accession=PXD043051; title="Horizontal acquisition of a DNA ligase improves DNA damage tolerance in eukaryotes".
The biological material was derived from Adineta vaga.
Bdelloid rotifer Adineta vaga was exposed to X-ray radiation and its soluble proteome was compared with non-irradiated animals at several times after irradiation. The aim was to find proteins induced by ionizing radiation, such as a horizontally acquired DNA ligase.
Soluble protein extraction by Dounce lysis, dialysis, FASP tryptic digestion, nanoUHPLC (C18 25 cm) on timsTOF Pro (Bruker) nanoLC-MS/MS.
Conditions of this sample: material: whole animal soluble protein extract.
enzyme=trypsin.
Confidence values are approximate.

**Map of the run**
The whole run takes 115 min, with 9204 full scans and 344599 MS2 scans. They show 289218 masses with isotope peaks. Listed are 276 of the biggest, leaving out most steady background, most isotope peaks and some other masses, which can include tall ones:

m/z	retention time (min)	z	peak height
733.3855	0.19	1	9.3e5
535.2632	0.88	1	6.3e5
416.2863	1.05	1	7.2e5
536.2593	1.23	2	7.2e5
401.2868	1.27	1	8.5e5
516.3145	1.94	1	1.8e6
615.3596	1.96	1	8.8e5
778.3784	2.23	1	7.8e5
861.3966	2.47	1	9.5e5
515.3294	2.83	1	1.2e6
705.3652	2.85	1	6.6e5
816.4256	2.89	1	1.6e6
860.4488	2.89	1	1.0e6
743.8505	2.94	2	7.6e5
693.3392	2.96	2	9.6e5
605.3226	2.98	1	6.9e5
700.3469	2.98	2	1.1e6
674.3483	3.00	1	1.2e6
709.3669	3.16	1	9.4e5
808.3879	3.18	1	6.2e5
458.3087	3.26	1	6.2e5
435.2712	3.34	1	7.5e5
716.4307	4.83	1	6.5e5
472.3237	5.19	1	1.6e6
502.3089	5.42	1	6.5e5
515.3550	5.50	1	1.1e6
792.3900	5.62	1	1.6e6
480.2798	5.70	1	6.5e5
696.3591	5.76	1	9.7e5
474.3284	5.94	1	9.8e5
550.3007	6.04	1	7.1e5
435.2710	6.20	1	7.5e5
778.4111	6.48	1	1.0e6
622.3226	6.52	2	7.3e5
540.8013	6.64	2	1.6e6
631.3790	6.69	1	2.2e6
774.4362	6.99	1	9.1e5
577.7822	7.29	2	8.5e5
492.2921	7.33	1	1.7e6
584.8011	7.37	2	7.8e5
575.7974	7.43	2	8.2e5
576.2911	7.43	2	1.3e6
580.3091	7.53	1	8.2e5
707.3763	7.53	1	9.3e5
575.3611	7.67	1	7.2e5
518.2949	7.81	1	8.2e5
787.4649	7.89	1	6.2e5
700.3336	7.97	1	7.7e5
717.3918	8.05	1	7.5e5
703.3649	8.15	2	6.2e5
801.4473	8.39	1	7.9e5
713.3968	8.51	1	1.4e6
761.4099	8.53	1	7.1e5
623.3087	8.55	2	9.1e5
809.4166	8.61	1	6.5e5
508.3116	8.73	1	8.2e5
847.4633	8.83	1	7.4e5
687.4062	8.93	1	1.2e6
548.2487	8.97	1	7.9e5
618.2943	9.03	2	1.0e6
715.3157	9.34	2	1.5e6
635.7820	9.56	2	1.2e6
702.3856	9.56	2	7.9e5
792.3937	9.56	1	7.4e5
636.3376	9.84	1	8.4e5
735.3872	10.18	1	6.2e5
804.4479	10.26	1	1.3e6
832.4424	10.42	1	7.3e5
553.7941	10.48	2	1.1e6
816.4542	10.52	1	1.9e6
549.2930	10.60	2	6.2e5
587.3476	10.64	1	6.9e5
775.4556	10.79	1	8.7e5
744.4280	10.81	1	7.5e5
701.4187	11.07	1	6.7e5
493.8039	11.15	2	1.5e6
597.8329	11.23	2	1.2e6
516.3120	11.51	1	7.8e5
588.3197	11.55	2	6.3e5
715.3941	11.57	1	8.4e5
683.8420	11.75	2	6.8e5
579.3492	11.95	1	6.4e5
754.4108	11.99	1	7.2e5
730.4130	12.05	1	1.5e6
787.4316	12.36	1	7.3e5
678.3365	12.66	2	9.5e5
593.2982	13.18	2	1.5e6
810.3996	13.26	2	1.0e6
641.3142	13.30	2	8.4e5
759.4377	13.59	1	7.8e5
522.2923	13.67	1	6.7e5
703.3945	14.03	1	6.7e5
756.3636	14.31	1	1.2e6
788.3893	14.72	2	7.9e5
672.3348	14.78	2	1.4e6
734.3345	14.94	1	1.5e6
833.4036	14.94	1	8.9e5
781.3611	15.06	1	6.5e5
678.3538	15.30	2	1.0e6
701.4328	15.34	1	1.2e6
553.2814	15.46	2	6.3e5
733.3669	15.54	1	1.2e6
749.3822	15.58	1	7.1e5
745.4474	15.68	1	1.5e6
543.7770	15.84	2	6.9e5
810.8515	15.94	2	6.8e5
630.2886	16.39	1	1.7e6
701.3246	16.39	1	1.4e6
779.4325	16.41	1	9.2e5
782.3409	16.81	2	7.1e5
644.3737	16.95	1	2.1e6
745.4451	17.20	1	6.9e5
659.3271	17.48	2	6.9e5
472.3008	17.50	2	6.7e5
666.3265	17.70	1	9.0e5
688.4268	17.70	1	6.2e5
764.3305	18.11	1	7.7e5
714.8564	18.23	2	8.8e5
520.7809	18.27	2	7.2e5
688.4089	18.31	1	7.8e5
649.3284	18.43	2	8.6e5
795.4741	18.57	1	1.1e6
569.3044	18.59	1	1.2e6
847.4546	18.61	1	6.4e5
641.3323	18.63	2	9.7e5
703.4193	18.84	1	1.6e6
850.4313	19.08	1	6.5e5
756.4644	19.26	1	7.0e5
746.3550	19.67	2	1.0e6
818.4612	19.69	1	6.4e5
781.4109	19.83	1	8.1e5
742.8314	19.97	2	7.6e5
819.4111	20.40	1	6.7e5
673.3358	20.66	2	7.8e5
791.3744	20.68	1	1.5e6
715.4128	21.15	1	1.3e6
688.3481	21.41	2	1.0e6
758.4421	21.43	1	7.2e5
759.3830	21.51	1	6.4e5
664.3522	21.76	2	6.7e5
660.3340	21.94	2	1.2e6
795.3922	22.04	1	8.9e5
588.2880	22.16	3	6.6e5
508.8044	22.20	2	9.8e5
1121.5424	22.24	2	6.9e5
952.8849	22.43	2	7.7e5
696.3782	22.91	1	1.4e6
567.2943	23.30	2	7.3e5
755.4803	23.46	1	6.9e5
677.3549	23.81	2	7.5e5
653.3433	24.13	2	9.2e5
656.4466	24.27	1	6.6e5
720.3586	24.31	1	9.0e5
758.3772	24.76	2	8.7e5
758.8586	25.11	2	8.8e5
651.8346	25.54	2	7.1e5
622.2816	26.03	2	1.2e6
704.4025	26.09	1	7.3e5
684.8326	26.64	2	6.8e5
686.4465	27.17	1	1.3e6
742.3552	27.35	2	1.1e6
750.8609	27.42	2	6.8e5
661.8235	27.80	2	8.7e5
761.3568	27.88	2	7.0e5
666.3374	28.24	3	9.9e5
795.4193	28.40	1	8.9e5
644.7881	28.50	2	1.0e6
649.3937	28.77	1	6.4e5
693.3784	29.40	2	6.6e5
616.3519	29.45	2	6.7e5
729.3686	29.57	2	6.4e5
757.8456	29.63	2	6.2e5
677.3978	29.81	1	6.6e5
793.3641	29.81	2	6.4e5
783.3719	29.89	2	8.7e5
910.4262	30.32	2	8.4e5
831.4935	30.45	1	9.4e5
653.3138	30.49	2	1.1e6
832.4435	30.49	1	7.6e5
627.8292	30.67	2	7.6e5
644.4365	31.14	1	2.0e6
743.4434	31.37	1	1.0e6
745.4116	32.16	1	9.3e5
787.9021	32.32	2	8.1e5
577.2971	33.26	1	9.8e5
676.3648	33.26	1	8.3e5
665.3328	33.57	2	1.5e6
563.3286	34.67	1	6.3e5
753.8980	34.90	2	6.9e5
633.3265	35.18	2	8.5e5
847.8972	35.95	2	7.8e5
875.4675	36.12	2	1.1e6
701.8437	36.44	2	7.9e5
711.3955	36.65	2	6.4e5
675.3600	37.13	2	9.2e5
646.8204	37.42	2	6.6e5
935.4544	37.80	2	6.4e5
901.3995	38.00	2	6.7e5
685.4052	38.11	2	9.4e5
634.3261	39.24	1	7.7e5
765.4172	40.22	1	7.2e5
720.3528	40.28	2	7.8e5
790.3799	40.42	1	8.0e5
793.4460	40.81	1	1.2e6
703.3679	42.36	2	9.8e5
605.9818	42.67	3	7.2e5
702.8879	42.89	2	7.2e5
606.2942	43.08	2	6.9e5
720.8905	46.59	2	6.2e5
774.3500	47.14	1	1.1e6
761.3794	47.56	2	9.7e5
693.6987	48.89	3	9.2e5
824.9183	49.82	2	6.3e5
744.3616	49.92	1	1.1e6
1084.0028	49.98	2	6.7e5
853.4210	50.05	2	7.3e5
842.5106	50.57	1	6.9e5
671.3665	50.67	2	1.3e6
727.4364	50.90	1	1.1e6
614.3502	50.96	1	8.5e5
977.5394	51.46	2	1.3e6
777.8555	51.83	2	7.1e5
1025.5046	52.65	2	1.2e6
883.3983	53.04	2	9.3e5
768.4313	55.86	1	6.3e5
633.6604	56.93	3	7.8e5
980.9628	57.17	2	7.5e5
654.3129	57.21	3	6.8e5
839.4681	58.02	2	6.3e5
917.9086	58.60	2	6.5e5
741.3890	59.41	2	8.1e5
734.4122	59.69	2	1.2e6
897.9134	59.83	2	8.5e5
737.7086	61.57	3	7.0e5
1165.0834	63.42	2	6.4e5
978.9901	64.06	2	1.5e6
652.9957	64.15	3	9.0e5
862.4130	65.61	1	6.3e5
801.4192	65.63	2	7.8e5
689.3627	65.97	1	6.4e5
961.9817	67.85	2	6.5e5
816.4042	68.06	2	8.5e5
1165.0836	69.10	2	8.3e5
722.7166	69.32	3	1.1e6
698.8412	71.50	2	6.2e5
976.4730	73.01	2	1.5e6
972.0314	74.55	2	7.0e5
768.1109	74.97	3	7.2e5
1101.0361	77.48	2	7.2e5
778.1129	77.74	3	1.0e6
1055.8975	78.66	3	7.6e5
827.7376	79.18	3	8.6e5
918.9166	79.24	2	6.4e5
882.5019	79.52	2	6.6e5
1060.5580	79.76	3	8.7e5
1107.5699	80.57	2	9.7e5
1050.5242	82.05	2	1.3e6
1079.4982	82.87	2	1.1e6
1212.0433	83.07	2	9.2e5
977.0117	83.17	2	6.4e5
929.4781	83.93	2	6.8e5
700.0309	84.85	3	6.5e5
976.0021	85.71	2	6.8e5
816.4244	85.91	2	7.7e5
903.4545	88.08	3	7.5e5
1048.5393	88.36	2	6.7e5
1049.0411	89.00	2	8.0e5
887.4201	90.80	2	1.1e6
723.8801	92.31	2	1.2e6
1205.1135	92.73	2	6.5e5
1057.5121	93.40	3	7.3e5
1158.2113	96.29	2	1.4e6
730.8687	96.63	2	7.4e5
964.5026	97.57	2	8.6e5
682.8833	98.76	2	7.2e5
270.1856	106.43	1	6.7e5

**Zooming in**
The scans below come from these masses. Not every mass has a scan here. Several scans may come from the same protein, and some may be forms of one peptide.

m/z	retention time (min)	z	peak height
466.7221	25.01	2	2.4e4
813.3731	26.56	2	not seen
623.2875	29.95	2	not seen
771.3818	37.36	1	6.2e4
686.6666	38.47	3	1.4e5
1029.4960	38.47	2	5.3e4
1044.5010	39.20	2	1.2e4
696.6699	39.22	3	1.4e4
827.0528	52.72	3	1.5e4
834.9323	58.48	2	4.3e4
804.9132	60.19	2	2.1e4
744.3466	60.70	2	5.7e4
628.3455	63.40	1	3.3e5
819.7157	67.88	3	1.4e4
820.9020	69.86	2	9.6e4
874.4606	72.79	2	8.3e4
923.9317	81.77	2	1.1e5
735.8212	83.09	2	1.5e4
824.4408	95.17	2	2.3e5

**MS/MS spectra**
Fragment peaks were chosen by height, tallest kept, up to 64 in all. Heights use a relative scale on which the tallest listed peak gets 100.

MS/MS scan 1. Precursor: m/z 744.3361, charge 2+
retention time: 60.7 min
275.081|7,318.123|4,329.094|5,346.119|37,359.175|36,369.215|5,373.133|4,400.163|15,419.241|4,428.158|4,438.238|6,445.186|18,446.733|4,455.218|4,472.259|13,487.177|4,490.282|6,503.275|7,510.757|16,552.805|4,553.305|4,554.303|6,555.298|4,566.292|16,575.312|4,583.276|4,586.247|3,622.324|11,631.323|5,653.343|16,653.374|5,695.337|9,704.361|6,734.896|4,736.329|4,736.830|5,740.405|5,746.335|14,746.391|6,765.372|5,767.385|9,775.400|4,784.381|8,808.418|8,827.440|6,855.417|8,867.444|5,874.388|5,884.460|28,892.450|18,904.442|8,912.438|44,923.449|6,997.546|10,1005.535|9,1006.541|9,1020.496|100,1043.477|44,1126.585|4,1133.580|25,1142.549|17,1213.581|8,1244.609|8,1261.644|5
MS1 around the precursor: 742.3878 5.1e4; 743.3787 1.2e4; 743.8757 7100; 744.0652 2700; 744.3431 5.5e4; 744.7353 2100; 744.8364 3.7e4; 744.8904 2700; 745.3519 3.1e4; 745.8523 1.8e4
Peptide call: C[Carbamidomethyl]NAVMGAMYAFPR (0.99)
Peak labels: {"b2": 275.081, "a3": 318.123, "b3-NH3": 329.094, "b3": 346.119, "internal AVMG": 359.175, "y3": 419.241, "b4-NH3": 428.158, "b4": 445.186, "y4": 490.282, "y5": 653.343, "y6": 784.381, "y7": 855.417, "y8": 912.438, "y9": 1043.477, "y10": 1142.549, "y11": 1213.581}

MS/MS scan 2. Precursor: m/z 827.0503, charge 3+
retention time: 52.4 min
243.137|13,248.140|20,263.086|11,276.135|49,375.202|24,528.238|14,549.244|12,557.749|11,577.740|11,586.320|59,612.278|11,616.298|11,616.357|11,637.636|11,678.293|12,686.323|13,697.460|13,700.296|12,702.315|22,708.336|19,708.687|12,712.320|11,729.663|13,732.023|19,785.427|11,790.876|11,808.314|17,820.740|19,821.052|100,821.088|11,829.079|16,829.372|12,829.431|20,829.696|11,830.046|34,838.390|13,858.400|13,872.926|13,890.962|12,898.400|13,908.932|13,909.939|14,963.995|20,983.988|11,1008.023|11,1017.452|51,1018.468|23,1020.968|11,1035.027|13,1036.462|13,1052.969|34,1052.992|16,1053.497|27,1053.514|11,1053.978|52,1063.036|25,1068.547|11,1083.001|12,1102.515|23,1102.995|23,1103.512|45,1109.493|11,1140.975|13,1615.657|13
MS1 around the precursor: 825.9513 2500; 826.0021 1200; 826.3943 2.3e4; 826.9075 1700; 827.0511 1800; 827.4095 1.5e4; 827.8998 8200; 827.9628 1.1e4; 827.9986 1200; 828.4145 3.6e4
Peptide call: unassigned

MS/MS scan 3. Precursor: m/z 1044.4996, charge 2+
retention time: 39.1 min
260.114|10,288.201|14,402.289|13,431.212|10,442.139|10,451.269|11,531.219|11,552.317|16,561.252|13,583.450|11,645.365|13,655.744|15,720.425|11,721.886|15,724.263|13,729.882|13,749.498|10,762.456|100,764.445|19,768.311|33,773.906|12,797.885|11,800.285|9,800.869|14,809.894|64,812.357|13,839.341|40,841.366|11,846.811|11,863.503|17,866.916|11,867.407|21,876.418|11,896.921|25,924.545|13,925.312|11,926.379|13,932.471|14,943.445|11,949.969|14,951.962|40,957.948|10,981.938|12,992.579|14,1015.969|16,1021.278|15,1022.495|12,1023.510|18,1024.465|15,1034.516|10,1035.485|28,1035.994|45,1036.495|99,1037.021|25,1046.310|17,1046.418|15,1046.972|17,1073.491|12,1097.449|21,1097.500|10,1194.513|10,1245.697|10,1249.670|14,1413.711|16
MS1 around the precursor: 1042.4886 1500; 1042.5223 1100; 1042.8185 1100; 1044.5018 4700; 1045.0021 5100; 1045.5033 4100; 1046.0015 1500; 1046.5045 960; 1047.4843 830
Peptide call: ANIGDC[Carbamidomethyl]HASGNQTPLTYIR (0.99)
Peak labels: {"y2": 288.201, "y3": 451.269, "y4": 552.317, "y6": 762.456, "b7": 768.311, "b8": 839.341, "y7": 863.503, "y15(2+)": 866.916, "b9": 926.379, "y17-NH3(2+)": 943.445, "y17(2+)": 951.962, "p-H2O(2+)": 1035.485, "p-NH3(2+)": 1035.994, "p-NH3(2+) 13C": 1036.495, "b11": 1097.449, "y11": 1249.670}

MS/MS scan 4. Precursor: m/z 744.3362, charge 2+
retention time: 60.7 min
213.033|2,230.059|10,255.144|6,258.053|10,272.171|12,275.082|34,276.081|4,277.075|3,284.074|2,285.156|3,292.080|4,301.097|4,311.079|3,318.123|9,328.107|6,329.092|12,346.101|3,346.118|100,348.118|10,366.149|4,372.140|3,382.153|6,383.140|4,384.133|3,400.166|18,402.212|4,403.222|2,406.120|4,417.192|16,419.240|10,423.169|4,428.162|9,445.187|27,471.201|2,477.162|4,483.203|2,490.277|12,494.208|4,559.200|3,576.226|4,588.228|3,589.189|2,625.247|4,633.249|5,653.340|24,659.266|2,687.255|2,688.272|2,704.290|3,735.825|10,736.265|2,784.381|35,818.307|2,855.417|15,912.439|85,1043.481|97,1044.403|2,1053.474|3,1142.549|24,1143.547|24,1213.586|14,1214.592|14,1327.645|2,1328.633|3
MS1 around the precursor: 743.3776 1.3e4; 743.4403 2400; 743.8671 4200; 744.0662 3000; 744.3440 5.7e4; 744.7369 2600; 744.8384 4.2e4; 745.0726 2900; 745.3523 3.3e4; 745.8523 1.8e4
The same precursor as scan 1 and at about the same time. Recurring here: that scan's y4, y5, y6, y7, y8, y9, y10 and y11.
Peptide call: C[Carbamidomethyl]NAVMGAMYAFPR (0.99)
Peak labels: {"y2-NH3": 255.144, "b2-NH3": 258.053, "y2": 272.171, "b2": 275.082, "internal NAV": 285.156, "a3": 318.123, "b3-H2O": 328.107, "b3-NH3": 329.092, "b3": 346.118, "internal AMY": 366.149, "y3-NH3": 402.212, "a4": 417.192, "y3": 419.240, "internal GAMY": 423.169, "b4-NH3": 428.162, "b4": 445.187, "y4": 490.277, "b5-NH3": 559.200, "b5": 576.226, "b6": 633.249, "y5": 653.340, "b7-NH3": 687.255, "b7": 704.290, "p-NH3(2+)": 735.825, "y6": 784.381, "b8-NH3": 818.307, "y7": 855.417, "y8": 912.439, "y9": 1043.481, "y10": 1142.549, "y10 13C": 1143.547, "y11": 1213.586, "y11 13C": 1214.592}

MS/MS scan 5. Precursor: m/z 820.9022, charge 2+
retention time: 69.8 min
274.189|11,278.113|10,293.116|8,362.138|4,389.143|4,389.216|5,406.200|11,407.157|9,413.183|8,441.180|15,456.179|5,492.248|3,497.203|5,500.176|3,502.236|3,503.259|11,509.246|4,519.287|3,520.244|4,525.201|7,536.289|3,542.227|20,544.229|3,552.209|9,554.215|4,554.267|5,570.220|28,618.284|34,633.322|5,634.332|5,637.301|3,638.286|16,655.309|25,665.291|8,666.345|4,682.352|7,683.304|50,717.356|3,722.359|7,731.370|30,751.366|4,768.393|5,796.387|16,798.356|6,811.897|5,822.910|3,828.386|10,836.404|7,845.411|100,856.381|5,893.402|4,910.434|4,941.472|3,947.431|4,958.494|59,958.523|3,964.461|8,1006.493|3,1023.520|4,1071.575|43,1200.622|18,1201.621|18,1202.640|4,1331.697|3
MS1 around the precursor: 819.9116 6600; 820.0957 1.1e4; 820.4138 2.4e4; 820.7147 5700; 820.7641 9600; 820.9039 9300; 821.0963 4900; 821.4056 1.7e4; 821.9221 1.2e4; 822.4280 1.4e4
Peptide call: GGYYELINIDNDVR (0.99)
Peak labels: {"y2": 274.189, "b3": 278.113, "y3": 389.216, "internal YEL": 406.200, "a4": 413.183, "b4": 441.180, "internal YYE": 456.179, "y4": 503.259, "y9(2+)": 536.289, "a5": 542.227, "b5-H2O": 552.209, "b5": 570.220, "y5": 618.284, "a6": 655.309, "b6-H2O": 665.291, "y11(2+)": 682.352, "b6": 683.304, "y6": 731.370, "a7": 768.393, "b7": 796.387, "p-H2O(2+)": 811.897, "y7-NH3": 828.386, "y7": 845.411, "b8-NH3": 893.402, "b8": 910.434, "y8-NH3": 941.472, "y8": 958.494, "b9-NH3": 1006.493, "b9": 1023.520, "y9": 1071.575, "y10": 1200.622, "y10 13C": 1201.621}

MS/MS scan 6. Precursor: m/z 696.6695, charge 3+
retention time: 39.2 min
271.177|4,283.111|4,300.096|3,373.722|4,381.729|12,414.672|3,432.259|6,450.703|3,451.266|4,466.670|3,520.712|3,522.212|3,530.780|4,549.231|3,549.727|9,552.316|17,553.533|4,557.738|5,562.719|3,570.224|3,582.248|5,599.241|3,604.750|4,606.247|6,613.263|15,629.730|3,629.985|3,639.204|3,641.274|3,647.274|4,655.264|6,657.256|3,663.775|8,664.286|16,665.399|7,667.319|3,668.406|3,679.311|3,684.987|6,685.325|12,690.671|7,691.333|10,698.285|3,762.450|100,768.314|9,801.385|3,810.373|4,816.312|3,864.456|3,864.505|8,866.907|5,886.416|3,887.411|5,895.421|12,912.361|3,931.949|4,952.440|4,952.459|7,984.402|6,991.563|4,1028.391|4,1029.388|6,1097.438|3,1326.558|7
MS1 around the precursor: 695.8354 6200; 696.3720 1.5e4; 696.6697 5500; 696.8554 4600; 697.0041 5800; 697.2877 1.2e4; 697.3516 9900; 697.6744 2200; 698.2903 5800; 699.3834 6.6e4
Same neutral mass as scan 3, in a different charge state and at about the same time. Shared peaks include scan 3's b7, b11, y3, y4, y6 and y15(2+).
Peptide call: ANIGDC[Carbamidomethyl]HASGNQTPLTYIR (0.99)
Peak labels: {"a3": 271.177, "y6(2+)": 381.729, "y7(2+)": 432.259, "y3": 451.266, "b11(2+)": 549.231, "y4": 552.316, "b12-NH3(2+)": 604.750, "b12(2+)": 613.263, "b13-NH3(2+)": 655.264, "b13(2+)": 663.775, "y5": 665.399, "p-H2O(3+)": 690.671, "y6": 762.450, "b7": 768.314, "b16-H2O(2+)": 810.373, "y15(2+)": 866.907, "y16-H2O(2+)": 886.416, "y16(2+)": 895.421, "y8": 991.563, "b11": 1097.438, "b13": 1326.558}

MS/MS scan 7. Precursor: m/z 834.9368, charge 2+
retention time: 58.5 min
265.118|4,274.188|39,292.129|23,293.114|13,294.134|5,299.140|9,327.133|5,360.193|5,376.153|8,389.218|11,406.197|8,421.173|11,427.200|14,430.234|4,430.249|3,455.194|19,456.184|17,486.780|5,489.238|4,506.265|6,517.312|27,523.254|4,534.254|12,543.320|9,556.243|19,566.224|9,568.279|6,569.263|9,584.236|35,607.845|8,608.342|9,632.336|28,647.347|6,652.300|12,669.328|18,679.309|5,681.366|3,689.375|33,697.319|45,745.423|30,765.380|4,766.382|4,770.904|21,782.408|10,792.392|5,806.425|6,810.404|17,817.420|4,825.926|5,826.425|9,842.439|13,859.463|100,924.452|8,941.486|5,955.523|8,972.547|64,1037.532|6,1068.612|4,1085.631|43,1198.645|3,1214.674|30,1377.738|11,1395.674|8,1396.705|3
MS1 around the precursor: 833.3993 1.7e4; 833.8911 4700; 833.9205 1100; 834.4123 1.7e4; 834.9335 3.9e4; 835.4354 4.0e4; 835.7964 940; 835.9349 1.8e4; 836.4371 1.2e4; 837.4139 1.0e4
Peptide call: GAYYELINIDKDVR (0.99)
Peak labels: {"internal YE-CO": 265.118, "y2": 274.188, "b3": 292.129, "internal YE": 293.114, "internal YY-CO": 299.140, "internal YY": 327.133, "y3": 389.218, "internal YEL": 406.197, "a4": 427.200, "y7(2+)": 430.234, "b4": 455.194, "y8(2+)": 486.780, "y4": 517.312, "y9(2+)": 543.320, "a5": 556.243, "b5-H2O": 566.224, "internal YYEL": 569.263, "b5": 584.236, "y10(2+)": 607.845, "y10(2+) 13C": 608.342, "y5": 632.336, "a6": 669.328, "b6-H2O": 679.309, "y11(2+)": 689.375, "b6": 697.319, "y6": 745.423, "y12(2+)": 770.904, "a7": 782.408, "b7-H2O": 792.392, "y13(2+)": 806.425, "b7": 810.404, "p-H2O(2+)": 825.926, "p-NH3(2+)": 826.425, "y7-NH3": 842.439, "y7": 859.463, "b8": 924.452, "y8-NH3": 955.523, "y8": 972.547, "b9": 1037.532, "y9-NH3": 1068.612, "y9": 1085.631, "y10": 1214.674, "y11": 1377.738, "b12": 1395.674}

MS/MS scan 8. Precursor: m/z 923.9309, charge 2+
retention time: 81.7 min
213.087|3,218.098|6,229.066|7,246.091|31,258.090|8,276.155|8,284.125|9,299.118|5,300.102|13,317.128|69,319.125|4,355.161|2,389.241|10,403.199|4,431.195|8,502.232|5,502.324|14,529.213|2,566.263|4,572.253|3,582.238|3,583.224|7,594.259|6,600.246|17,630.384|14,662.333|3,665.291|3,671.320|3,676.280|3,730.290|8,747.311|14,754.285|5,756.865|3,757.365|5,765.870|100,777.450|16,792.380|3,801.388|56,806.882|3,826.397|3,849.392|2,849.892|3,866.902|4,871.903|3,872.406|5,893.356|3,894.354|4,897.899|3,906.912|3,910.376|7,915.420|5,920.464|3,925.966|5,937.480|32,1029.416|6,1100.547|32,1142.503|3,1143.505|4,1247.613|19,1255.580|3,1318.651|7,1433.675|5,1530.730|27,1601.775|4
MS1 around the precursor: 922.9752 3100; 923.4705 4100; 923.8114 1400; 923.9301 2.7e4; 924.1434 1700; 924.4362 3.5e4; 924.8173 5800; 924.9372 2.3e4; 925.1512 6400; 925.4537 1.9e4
Peptide call: NMAPDAFYC[Carbamidomethyl]FQLLEK (0.99)
Peak labels: {"internal PD": 213.087, "a2": 218.098, "b2-NH3": 229.066, "b2": 246.091, "y2": 276.155, "internal APD": 284.125, "b3-H2O": 299.118, "b3-NH3": 300.102, "b3": 317.128, "internal APDA": 355.161, "y3": 389.241, "internal PDAF": 431.195, "y4": 502.324, "b5": 529.213, "a6": 572.253, "b6-H2O": 582.238, "b6-NH3": 583.224, "internal PDAFY": 594.259, "b6": 600.246, "y5": 630.384, "b7-NH3": 730.290, "b7": 747.311, "internal PDAFYC[Carbamidomethyl]": 754.285, "y12-H2O(2+)": 756.865, "y12-H2O(2+) 13C": 757.365, "y12(2+)": 765.870, "y6": 777.450, "y13-H2O(2+)": 792.380, "y13(2+)": 801.388, "y14(2+)": 866.902, "b8-NH3": 893.356, "b8": 910.376, "p-NH3(2+)": 915.420, "y7-NH3": 920.464, "y7": 937.480, "y8": 1100.547, "y9": 1247.613, "y10": 1318.651, "y11": 1433.675, "y12": 1530.730, "y13": 1601.775}

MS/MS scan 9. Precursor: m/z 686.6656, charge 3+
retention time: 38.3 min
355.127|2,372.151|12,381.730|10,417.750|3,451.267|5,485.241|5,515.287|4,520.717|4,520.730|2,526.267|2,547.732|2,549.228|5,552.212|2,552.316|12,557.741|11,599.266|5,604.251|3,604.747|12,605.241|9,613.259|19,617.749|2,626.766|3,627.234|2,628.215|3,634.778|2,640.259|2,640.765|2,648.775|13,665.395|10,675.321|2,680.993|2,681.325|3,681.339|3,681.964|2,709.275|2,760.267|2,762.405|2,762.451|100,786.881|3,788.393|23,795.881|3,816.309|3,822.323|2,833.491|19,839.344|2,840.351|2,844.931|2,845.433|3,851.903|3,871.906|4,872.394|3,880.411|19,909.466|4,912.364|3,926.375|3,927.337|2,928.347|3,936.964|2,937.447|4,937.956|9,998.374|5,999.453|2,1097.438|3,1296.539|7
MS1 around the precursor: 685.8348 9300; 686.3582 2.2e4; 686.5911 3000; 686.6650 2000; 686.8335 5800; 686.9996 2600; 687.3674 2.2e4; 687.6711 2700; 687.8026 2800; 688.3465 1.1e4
Peptide call: ANIGDC[Carbamidomethyl]HASGNQAPITYIR (0.99)
Peak labels: {"y6(2+)": 381.730, "y3": 451.267, "b11(2+)": 549.228, "y4": 552.316, "b12-H2O(2+)": 604.251, "b12-NH3(2+)": 604.747, "b12(2+)": 613.259, "b13-NH3(2+)": 640.259, "b13-NH3(2+) 13C": 640.765, "b13(2+)": 648.775, "y5": 665.395, "p-NH3(3+)": 680.993, "p-NH3(3+) 13C": 681.325, "y6": 762.451, "b8-NH3": 822.323, "y7": 833.491, "b8": 839.344, "b8 13C": 840.351, "y15(2+)": 851.903, "y16-NH3(2+)": 871.906, "y16(2+)": 880.411, "b9": 926.375, "y17(2+)": 936.964, "b11": 1097.438, "b13": 1296.539}

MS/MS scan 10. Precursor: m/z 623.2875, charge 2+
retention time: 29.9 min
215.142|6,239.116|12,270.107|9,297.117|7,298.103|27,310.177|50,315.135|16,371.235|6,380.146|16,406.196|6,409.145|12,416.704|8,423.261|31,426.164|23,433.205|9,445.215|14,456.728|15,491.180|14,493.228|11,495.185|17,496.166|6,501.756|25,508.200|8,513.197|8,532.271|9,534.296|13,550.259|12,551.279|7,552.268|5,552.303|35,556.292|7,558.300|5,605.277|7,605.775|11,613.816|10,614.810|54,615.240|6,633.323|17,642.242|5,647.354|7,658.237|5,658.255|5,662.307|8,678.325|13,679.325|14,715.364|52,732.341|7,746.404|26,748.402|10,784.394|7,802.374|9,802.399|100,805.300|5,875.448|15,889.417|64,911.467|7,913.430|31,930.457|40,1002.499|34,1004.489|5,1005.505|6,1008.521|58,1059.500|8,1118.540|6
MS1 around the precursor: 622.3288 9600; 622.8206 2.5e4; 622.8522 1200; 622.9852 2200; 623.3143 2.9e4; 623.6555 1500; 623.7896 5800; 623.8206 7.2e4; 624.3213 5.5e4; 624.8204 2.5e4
Peptide call: EGEQSYELYK (0.99)
Peak labels: {"b3-H2O": 298.103, "y2": 310.177, "internal SYE": 380.146, "internal YEL": 406.196, "y3": 423.261, "b4-H2O": 426.164, "y7-H2O(2+)": 456.728, "internal SYEL": 493.228, "internal EQSY": 508.200, "b5-H2O": 513.197, "y4-H2O": 534.296, "y4": 552.303, "y5": 715.364, "y6-H2O": 784.394, "y6": 802.399, "b7-H2O": 805.300, "y7-NH3": 913.430, "y7": 930.457, "y8": 1059.500}
Likely also present: HTPYTMEVIR [z=2] - b2 239.116, y5 647.354, y6 748.402, y7 911.467, y8 1008.521

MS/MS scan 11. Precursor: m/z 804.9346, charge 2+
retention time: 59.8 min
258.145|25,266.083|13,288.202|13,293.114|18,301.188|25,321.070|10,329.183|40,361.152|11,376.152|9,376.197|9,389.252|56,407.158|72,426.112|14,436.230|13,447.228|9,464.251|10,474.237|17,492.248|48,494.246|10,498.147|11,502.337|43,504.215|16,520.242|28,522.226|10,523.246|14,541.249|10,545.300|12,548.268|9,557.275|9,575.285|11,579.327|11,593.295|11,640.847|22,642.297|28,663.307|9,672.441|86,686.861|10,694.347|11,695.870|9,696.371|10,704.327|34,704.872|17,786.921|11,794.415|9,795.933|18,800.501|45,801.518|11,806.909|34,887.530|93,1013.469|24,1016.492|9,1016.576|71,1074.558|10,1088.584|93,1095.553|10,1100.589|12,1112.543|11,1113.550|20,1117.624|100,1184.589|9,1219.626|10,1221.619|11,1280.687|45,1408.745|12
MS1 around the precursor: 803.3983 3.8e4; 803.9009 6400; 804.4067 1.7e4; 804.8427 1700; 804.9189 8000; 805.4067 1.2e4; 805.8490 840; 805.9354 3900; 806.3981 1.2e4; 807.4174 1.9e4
Peptide call: SLGAYTESQGIITIR (0.65); alternatively SLGAYTESQGLITIR (0.35)
Peak labels (first sequence): {"b3": 258.145, "y2": 288.202, "a4": 301.188, "b4": 329.183, "y3": 389.252, "a5": 464.251, "b5-H2O": 474.237, "b5": 492.248, "y4": 502.337, "b6-H2O": 575.285, "b6": 593.295, "y11(2+)": 640.847, "y6": 672.441, "y13-H2O(2+)": 695.870, "y13-H2O(2+) 13C": 696.371, "b7-H2O": 704.327, "y13(2+)": 704.872, "p-H2O(2+)": 795.933, "y7": 800.501, "y8": 887.530, "y9": 1016.576, "y10-NH3": 1100.589, "y10": 1117.624, "y11": 1280.687, "y13": 1408.745}

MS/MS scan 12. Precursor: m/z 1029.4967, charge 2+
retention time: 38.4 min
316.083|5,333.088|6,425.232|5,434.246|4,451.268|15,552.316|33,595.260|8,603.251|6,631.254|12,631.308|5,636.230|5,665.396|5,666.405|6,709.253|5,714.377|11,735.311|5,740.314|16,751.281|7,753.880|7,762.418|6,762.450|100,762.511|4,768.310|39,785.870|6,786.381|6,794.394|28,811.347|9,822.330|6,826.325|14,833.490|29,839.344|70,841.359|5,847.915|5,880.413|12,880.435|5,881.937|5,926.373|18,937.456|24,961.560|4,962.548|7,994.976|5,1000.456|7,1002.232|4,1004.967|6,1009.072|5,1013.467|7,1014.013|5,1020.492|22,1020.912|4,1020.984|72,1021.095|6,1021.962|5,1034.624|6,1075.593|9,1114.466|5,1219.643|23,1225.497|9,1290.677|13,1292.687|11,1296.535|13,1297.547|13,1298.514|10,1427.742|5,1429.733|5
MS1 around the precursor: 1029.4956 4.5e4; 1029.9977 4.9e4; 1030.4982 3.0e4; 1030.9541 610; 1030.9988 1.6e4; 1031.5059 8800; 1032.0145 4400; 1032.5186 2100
Same neutral mass as scan 9, at another charge and at about the same time. Recurring here: that scan's b9, b13, y3, y4, y5, y6, y7 and y16(2+).
Peptide call: ANIGDC[Carbamidomethyl]HASGNQAPITYIR (0.99)
Peak labels: {"internal GDC[Carbamidomethyl]": 333.088, "y3-NH3": 434.246, "y3": 451.268, "y4": 552.316, "b6": 631.254, "y5": 665.396, "y13(2+)": 714.377, "a7": 740.314, "b7-NH3": 751.281, "y6": 762.450, "b7": 768.310, "y14-NH3(2+)": 785.870, "y14(2+)": 794.394, "a8": 811.347, "b8-NH3": 822.330, "y7": 833.490, "b8": 839.344, "y16(2+)": 880.413, "b9": 926.373, "y8": 961.560, "p-H2O(2+)": 1020.492, "p-NH3(2+)": 1020.984, "y9": 1075.593, "y11": 1219.643, "b12": 1225.497, "y12": 1290.677, "b13": 1296.535, "b13 13C": 1297.547, "y13": 1427.742}

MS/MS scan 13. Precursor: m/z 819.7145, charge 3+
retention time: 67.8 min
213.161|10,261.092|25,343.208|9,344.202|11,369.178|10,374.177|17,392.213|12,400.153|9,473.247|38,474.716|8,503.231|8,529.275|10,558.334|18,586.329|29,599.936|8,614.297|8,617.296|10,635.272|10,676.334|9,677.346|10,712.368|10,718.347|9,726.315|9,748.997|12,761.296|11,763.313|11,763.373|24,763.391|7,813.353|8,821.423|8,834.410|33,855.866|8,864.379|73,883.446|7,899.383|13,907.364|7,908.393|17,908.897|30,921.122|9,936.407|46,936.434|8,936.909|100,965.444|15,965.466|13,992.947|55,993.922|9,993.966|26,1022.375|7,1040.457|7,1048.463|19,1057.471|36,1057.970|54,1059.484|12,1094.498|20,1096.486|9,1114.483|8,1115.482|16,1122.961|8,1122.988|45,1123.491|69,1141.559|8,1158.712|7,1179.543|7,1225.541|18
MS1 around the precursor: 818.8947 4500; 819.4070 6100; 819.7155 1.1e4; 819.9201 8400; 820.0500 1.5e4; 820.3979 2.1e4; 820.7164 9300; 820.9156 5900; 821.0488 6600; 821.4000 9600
Peptide call: not identified

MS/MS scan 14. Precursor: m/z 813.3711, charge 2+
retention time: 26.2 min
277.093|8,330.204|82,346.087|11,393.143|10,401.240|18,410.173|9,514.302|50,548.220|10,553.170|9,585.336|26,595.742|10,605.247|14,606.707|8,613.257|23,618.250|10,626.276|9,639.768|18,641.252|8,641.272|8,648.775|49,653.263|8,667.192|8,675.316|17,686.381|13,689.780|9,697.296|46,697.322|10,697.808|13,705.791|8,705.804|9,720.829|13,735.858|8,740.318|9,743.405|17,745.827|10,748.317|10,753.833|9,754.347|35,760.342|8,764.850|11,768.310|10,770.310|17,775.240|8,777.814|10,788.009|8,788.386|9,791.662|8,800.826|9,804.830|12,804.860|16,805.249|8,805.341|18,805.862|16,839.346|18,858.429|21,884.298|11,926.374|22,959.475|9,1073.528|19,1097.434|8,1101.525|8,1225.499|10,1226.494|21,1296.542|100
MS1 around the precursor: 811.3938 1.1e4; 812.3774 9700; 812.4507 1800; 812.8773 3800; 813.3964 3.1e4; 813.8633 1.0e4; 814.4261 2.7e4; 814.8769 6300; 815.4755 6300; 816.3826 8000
Compared with scan 9, the neutral mass is about 432.25 Da lighter. Recurring here: that scan's b8, b9, b11, b12(2+), b13 and b13(2+). Moved by the same mass, divided by the ion's charge: scan 9's y6 to 330.204 (y3 here), y7 to 401.240 (y4 here), y17(2+) to 720.829 (y14(2+) here).
Peptide call: ANIGDC[Carbamidomethyl]HASGNQAPIT (0.99)
Peak labels: {"y3": 330.204, "y4": 401.240, "b12(2+)": 613.257, "b13-H2O(2+)": 639.768, "b13(2+)": 648.775, "b14(2+)": 697.296, "y14(2+)": 720.829, "a7": 740.318, "b15(2+)": 753.833, "b7": 768.310, "p-NH3(2+)": 804.860, "b8": 839.346, "y9": 858.429, "b9": 926.374, "b11": 1097.434, "b12": 1225.499, "b13": 1296.542}

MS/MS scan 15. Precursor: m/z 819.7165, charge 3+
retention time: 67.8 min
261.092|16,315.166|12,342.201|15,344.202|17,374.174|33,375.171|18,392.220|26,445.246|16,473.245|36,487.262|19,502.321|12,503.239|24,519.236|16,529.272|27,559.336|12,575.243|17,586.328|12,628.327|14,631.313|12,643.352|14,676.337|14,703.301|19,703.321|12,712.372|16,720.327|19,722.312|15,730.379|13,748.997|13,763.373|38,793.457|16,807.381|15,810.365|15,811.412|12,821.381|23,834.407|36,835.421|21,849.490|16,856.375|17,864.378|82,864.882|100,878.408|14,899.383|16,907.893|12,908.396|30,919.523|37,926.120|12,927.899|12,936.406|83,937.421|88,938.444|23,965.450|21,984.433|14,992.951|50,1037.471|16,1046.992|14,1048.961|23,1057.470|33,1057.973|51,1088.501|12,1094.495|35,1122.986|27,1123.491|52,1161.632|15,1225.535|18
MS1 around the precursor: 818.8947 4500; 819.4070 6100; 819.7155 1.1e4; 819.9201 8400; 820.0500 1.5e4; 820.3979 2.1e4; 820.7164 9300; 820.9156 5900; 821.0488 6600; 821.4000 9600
Peptide call: no reliable match

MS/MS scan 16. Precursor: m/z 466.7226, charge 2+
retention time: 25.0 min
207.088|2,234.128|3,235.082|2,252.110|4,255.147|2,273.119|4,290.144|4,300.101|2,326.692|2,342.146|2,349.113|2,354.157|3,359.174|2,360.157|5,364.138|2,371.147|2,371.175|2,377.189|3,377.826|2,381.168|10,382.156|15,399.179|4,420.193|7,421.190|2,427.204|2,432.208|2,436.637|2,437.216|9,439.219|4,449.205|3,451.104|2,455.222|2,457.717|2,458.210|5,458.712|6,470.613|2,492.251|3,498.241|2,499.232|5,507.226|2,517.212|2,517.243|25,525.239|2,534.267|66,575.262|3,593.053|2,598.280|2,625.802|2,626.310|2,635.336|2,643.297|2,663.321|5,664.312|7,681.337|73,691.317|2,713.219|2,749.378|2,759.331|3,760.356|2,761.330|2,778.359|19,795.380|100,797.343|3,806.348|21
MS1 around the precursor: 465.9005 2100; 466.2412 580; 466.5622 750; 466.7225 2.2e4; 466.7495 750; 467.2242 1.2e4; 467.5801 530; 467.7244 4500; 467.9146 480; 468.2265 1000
Peptide call: HNFPFDR (0.99)
Peak labels: {"b2-NH3": 235.082, "b2": 252.110, "y2-NH3": 273.119, "y2": 290.144, "internal NFP": 359.174, "internal PFD": 360.157, "b3-H2O": 381.168, "b3-NH3": 382.156, "b3": 399.179, "y3-NH3": 420.193, "y3": 437.216, "p-H2O(2+)": 457.717, "p-NH3(2+)": 458.210, "p-NH3(2+) 13C": 458.712, "internal FPFD": 507.226, "y4-NH3": 517.243, "y4": 534.267, "b5": 643.297, "y5-H2O": 663.321, "y5-NH3": 664.312, "y5": 681.337, "y6-NH3": 778.359, "y6": 795.380}

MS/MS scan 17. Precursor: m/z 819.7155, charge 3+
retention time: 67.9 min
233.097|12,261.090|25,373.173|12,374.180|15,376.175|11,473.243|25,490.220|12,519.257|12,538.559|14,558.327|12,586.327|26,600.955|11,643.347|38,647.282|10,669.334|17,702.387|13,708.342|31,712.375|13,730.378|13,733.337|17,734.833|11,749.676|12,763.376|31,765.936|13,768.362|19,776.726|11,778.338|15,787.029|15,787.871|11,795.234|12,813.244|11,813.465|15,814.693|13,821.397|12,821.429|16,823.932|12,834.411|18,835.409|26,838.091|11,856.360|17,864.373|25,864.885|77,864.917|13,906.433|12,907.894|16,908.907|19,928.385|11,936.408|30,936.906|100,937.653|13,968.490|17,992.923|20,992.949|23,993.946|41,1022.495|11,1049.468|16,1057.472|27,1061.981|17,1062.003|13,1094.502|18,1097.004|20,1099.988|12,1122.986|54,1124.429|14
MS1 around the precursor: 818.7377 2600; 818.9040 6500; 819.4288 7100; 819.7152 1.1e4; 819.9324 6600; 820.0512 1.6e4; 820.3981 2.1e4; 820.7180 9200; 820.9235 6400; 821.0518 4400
Peptide call: unassigned

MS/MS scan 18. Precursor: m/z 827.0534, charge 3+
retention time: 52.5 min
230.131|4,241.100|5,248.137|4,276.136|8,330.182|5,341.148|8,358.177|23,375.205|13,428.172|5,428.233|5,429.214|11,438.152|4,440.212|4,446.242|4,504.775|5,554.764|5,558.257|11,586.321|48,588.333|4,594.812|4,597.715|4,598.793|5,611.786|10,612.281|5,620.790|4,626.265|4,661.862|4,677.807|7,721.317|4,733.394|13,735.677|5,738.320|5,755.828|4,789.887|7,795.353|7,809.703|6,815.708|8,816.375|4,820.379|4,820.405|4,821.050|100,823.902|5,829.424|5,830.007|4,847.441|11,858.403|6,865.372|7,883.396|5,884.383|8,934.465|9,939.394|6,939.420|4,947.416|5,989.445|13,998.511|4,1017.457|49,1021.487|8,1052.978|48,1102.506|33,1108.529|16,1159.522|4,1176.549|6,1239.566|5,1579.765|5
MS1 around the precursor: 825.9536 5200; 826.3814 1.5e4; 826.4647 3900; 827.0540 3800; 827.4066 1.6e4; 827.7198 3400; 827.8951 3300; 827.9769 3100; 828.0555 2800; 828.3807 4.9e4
Peptide call: QFVAGC[Carbamidomethyl]THPE[Methyl]VMNSSNFPSDIK (0.40)
Peak labels: {"a2": 248.137, "b2": 276.136, "b3-NH3": 358.177, "b3": 375.205, "b4-H2O": 428.233, "b4-NH3": 429.214, "b4": 446.242, "y10(2+)": 554.764, "b11-H2O(2+)": 611.786, "b11-NH3(2+)": 612.281, "b11(2+)": 620.790, "b12-NH3(2+)": 677.807, "y14(2+)": 789.887, "y7": 820.405, "p-H2O(3+)": 821.050, "y15(2+)": 858.403, "b8-H2O": 883.396, "b8-NH3": 884.383, "y18(2+)": 1017.457, "b19(2+)": 1052.978, "y20(2+)": 1102.506, "y10": 1108.529, "y11": 1239.566}

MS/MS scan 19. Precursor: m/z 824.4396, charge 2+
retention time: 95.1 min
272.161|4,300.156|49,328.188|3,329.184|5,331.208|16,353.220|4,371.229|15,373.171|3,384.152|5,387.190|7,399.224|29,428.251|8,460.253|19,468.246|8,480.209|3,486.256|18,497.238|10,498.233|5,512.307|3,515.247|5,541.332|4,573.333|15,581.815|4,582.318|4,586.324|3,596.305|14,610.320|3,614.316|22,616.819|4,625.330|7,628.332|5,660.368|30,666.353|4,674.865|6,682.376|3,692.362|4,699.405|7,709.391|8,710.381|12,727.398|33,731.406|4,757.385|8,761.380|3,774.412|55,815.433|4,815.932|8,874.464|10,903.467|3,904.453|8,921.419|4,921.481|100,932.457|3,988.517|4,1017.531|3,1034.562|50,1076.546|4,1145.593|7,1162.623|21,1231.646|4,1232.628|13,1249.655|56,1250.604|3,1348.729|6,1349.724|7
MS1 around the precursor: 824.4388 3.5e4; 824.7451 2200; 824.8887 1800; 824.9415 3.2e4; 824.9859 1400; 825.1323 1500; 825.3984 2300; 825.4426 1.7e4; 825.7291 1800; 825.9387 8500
Peptide call: ADLVSQLFNSVE[Methyl]GVR (0.35)
Peak labels: {"a3": 272.161, "b3": 300.156, "internal DLV": 328.188, "internal SQL": 329.184, "y3": 331.208, "a4": 371.229, "internal SVE[Methyl]G": 387.190, "b4": 399.224, "internal LVSQ": 428.251, "b5-H2O": 468.246, "b5": 486.256, "y5": 573.333, "y10(2+)": 581.815, "y10(2+) 13C": 582.318, "a6": 586.324, "b6-H2O": 596.305, "b6": 614.316, "y11-NH3(2+)": 616.819, "y11(2+)": 625.330, "y6": 660.368, "y12-NH3(2+)": 666.353, "y12(2+)": 674.865, "a7": 699.405, "b7-H2O": 709.391, "b7": 727.398, "y13(2+)": 731.406, "y7-NH3": 757.385, "y7": 774.412, "p-H2O(2+)": 815.433, "p-NH3(2+)": 815.932, "b8": 874.464, "y8-H2O": 903.467, "y8-NH3": 904.453, "y8": 921.481, "b9": 988.517, "y9-NH3": 1017.531, "y9": 1034.562, "y10-NH3": 1145.593, "y10": 1162.623, "y11-H2O": 1231.646, "y11-NH3": 1232.628, "y11": 1249.655, "y12": 1348.729, "y12 13C": 1349.724}

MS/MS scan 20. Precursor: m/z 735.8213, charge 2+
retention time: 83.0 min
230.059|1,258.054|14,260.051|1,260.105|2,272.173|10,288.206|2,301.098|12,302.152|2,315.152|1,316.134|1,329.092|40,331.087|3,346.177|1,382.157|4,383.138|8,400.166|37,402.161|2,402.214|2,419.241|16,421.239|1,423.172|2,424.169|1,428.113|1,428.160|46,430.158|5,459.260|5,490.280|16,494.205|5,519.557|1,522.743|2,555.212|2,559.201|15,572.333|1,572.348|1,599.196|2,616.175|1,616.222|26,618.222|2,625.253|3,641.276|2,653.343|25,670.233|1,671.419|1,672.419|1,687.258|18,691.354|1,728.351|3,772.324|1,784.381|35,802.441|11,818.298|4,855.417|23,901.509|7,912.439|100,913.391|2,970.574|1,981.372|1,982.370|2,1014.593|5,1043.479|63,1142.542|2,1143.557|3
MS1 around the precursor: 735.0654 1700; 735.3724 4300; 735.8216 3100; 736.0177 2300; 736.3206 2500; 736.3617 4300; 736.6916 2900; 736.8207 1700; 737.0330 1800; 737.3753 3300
Compared with scan 1, the neutral mass is about 17.03 Da lighter. Shared peaks include that scan's y3, y4, y5, y6, y7, y8, y9 and y10. Shifted by that mass: scan 1's b2 to 258.054, b3 to 329.092, b4 to 428.160.
Peptide call: C[Carbamidomethyl]N[Ammonia-loss]AVMGAMYAFPR (0.75)
Peak labels: {"a2": 230.059, "b2": 258.054, "internal MGA": 260.105, "y2": 272.173, "a3": 301.098, "internal AVM": 302.152, "b3": 329.092, "a4": 400.166, "y3-NH3": 402.214, "y3": 419.241, "internal GAMY": 423.172, "b4": 428.160, "y4": 490.280, "b5": 559.201, "b6-NH3": 599.196, "b6": 616.222, "y5": 653.343, "b7-NH3": 670.233, "b7": 687.258, "y6": 784.381, "b8": 818.298, "y7": 855.417, "y8": 912.439, "b9": 981.372, "y9": 1043.479, "y10": 1142.542}

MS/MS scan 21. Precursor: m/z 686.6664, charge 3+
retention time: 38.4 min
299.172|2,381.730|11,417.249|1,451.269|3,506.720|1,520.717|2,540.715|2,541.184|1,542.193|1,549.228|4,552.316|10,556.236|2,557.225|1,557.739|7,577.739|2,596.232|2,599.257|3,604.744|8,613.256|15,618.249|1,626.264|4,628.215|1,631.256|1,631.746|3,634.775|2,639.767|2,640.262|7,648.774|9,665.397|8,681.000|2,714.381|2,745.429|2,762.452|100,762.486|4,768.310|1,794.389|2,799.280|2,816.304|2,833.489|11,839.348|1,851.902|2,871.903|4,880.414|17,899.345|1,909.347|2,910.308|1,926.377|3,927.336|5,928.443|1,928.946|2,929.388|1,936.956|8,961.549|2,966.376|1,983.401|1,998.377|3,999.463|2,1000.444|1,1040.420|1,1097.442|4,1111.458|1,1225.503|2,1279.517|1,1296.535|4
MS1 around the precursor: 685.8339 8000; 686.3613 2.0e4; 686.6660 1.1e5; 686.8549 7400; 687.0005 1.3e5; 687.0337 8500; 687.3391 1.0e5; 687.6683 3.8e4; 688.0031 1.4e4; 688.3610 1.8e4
Same neutral mass as scan 12, at another charge and at about the same time. Recurring here: scan 12's y4, y5, y6, y7, y8, y13(2+), y14(2+) and y16(2+).
Peptide call: ANIGDC[Carbamidomethyl]HASGNQAPITYIR (0.99)
Peak labels: {"b3": 299.172, "y6(2+)": 381.730, "y7(2+)": 417.249, "y3": 451.269, "b11-NH3(2+)": 540.715, "b11(2+)": 549.228, "y4": 552.316, "b12-NH3(2+)": 604.744, "b12(2+)": 613.256, "b6": 631.256, "b13-H2O(2+)": 639.767, "b13-NH3(2+)": 640.262, "b13(2+)": 648.774, "y5": 665.397, "y13(2+)": 714.381, "y6-NH3": 745.429, "y6": 762.452, "b7": 768.310, "y14(2+)": 794.389, "y7": 833.489, "b8": 839.348, "y15(2+)": 851.902, "y16-NH3(2+)": 871.903, "y16(2+)": 880.414, "b9-NH3": 909.347, "b9": 926.377, "y17-NH3(2+)": 928.443, "y17-NH3(2+) 13C": 928.946, "y17(2+)": 936.956, "y8": 961.549, "b10-NH3": 966.376, "b10": 983.401, "b11": 1097.442, "b12": 1225.503, "b13-NH3": 1279.517, "b13": 1296.535}

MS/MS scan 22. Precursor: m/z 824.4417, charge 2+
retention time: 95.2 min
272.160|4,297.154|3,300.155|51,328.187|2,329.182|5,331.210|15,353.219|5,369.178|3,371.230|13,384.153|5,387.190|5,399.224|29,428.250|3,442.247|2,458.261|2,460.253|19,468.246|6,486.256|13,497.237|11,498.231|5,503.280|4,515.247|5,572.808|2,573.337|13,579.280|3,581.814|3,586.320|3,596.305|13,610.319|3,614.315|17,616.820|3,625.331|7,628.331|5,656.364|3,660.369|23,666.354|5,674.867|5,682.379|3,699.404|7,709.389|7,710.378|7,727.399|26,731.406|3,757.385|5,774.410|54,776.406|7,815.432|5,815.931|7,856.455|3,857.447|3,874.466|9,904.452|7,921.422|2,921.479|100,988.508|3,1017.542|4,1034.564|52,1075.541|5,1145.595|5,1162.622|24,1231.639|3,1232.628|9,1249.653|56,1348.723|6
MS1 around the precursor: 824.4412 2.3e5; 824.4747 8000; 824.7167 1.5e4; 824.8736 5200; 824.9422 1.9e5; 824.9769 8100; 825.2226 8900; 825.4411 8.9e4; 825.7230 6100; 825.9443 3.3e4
Peptide call: unknown

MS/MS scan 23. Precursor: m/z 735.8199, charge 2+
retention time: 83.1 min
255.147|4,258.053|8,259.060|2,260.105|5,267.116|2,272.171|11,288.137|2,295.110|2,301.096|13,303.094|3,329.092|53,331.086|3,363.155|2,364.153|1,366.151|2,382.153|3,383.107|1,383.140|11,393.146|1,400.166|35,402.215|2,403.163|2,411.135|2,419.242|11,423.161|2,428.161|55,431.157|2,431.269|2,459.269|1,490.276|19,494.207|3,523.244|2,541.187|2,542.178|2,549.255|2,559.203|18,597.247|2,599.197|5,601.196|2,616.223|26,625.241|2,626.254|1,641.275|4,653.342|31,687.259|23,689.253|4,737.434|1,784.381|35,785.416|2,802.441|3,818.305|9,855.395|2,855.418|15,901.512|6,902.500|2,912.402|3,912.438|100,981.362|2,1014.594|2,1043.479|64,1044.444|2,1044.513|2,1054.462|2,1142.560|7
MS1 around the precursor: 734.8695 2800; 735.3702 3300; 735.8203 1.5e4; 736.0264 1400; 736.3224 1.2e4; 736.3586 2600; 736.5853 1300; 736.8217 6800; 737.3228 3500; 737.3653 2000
Against scan 1, the neutral mass is about 17.03 Da lighter. Recurring here: that scan's y3, y4, y5, y6, y7, y8, y9 and y10. Moved by the same mass: that scan's b2 to 258.053, b3 to 329.092, b4 to 428.161.
Peptide call: C[Carbamidomethyl]N[Ammonia-loss]AVMGAMYAFPR (0.75)
Peak labels: {"y2-NH3": 255.147, "b2": 258.053, "internal MGA": 260.105, "internal MY-CO": 267.116, "y2": 272.171, "internal VMG": 288.137, "internal MY": 295.110, "a3": 301.096, "b3": 329.092, "internal AMY": 366.151, "a4": 400.166, "y3-NH3": 402.215, "b4-NH3": 411.135, "y3": 419.242, "b4": 428.161, "y4": 490.276, "b5-H2O": 541.187, "b5-NH3": 542.178, "b5": 559.203, "b6-NH3": 599.197, "b6": 616.223, "y5": 653.342, "b7": 687.259, "y6": 784.381, "b8": 818.305, "y7": 855.418, "y8": 912.438, "b9": 981.362, "y9": 1043.479, "y10": 1142.560}

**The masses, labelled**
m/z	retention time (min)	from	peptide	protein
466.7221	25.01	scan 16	HNFPFDR	alanine transaminase (A0A819KFS0)
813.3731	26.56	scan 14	ANIGDC[Carbamidomethyl]HASGNQAPIT	a variant or close relative of alanine transaminase (A0A819KFS0)
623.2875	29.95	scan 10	EGEQSYELYK	a variant or close relative of alanine transaminase (A0A819KFS0)
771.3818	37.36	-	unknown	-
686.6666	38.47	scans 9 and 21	ANIGDC[Carbamidomethyl]HASGNQAPITYIR	a variant or close relative of alanine transaminase (A0A819KFS0)
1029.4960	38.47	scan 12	ANIGDC[Carbamidomethyl]HASGNQAPITYIR	a variant or close relative of alanine transaminase (A0A819KFS0)
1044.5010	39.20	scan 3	ANIGDC[Carbamidomethyl]HASGNQTPLTYIR	alanine transaminase (A0A819KFS0)
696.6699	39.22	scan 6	ANIGDC[Carbamidomethyl]HASGNQTPLTYIR	alanine transaminase (A0A819KFS0)
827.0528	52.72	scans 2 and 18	QFVAGC[Carbamidomethyl]THPE[Methyl]VMNSSNFPSDIK (only a guess)	alanine transaminase (A0A819KFS0), if the peptide is right
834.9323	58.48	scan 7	GAYYELINIDKDVR	a variant or close relative of alanine transaminase (A0A819KFS0)
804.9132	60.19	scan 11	SLGAYTESQGIITIR (I or L uncertain)	alanine transaminase (A0A819KFS0)
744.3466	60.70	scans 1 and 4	C[Carbamidomethyl]NAVMGAMYAFPR	alanine transaminase (A0A819KFS0)
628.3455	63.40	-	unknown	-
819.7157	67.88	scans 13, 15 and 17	unknown	-
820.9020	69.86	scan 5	GGYYELINIDNDVR	a variant or close relative of alanine transaminase (A0A819KFS0)
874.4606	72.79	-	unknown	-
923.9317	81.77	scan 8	NMAPDAFYC[Carbamidomethyl]FQLLEK	alanine transaminase (A0A819KFS0)
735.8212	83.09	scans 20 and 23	C[Carbamidomethyl]N[Ammonia-loss]AVMGAMYAFPR (uncertain)	alanine transaminase (A0A819KFS0), if the peptide is right
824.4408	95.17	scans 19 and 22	ADLVSQLFNSVE[Methyl]GVR (only a guess)	alanine transaminase (A0A819KFS0), if the peptide is right

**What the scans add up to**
- Scans 1, 3, 4, 5, 6, 7, 8, 9, 10, 11, 12, 14, 16 and 21: 10 peptides of alanine transaminase (IZO911_LOCUS1529, A0A819KFS0, Adineta steineri) or of its close relatives. Scans 18, 19, 20 and 23 may belong here too.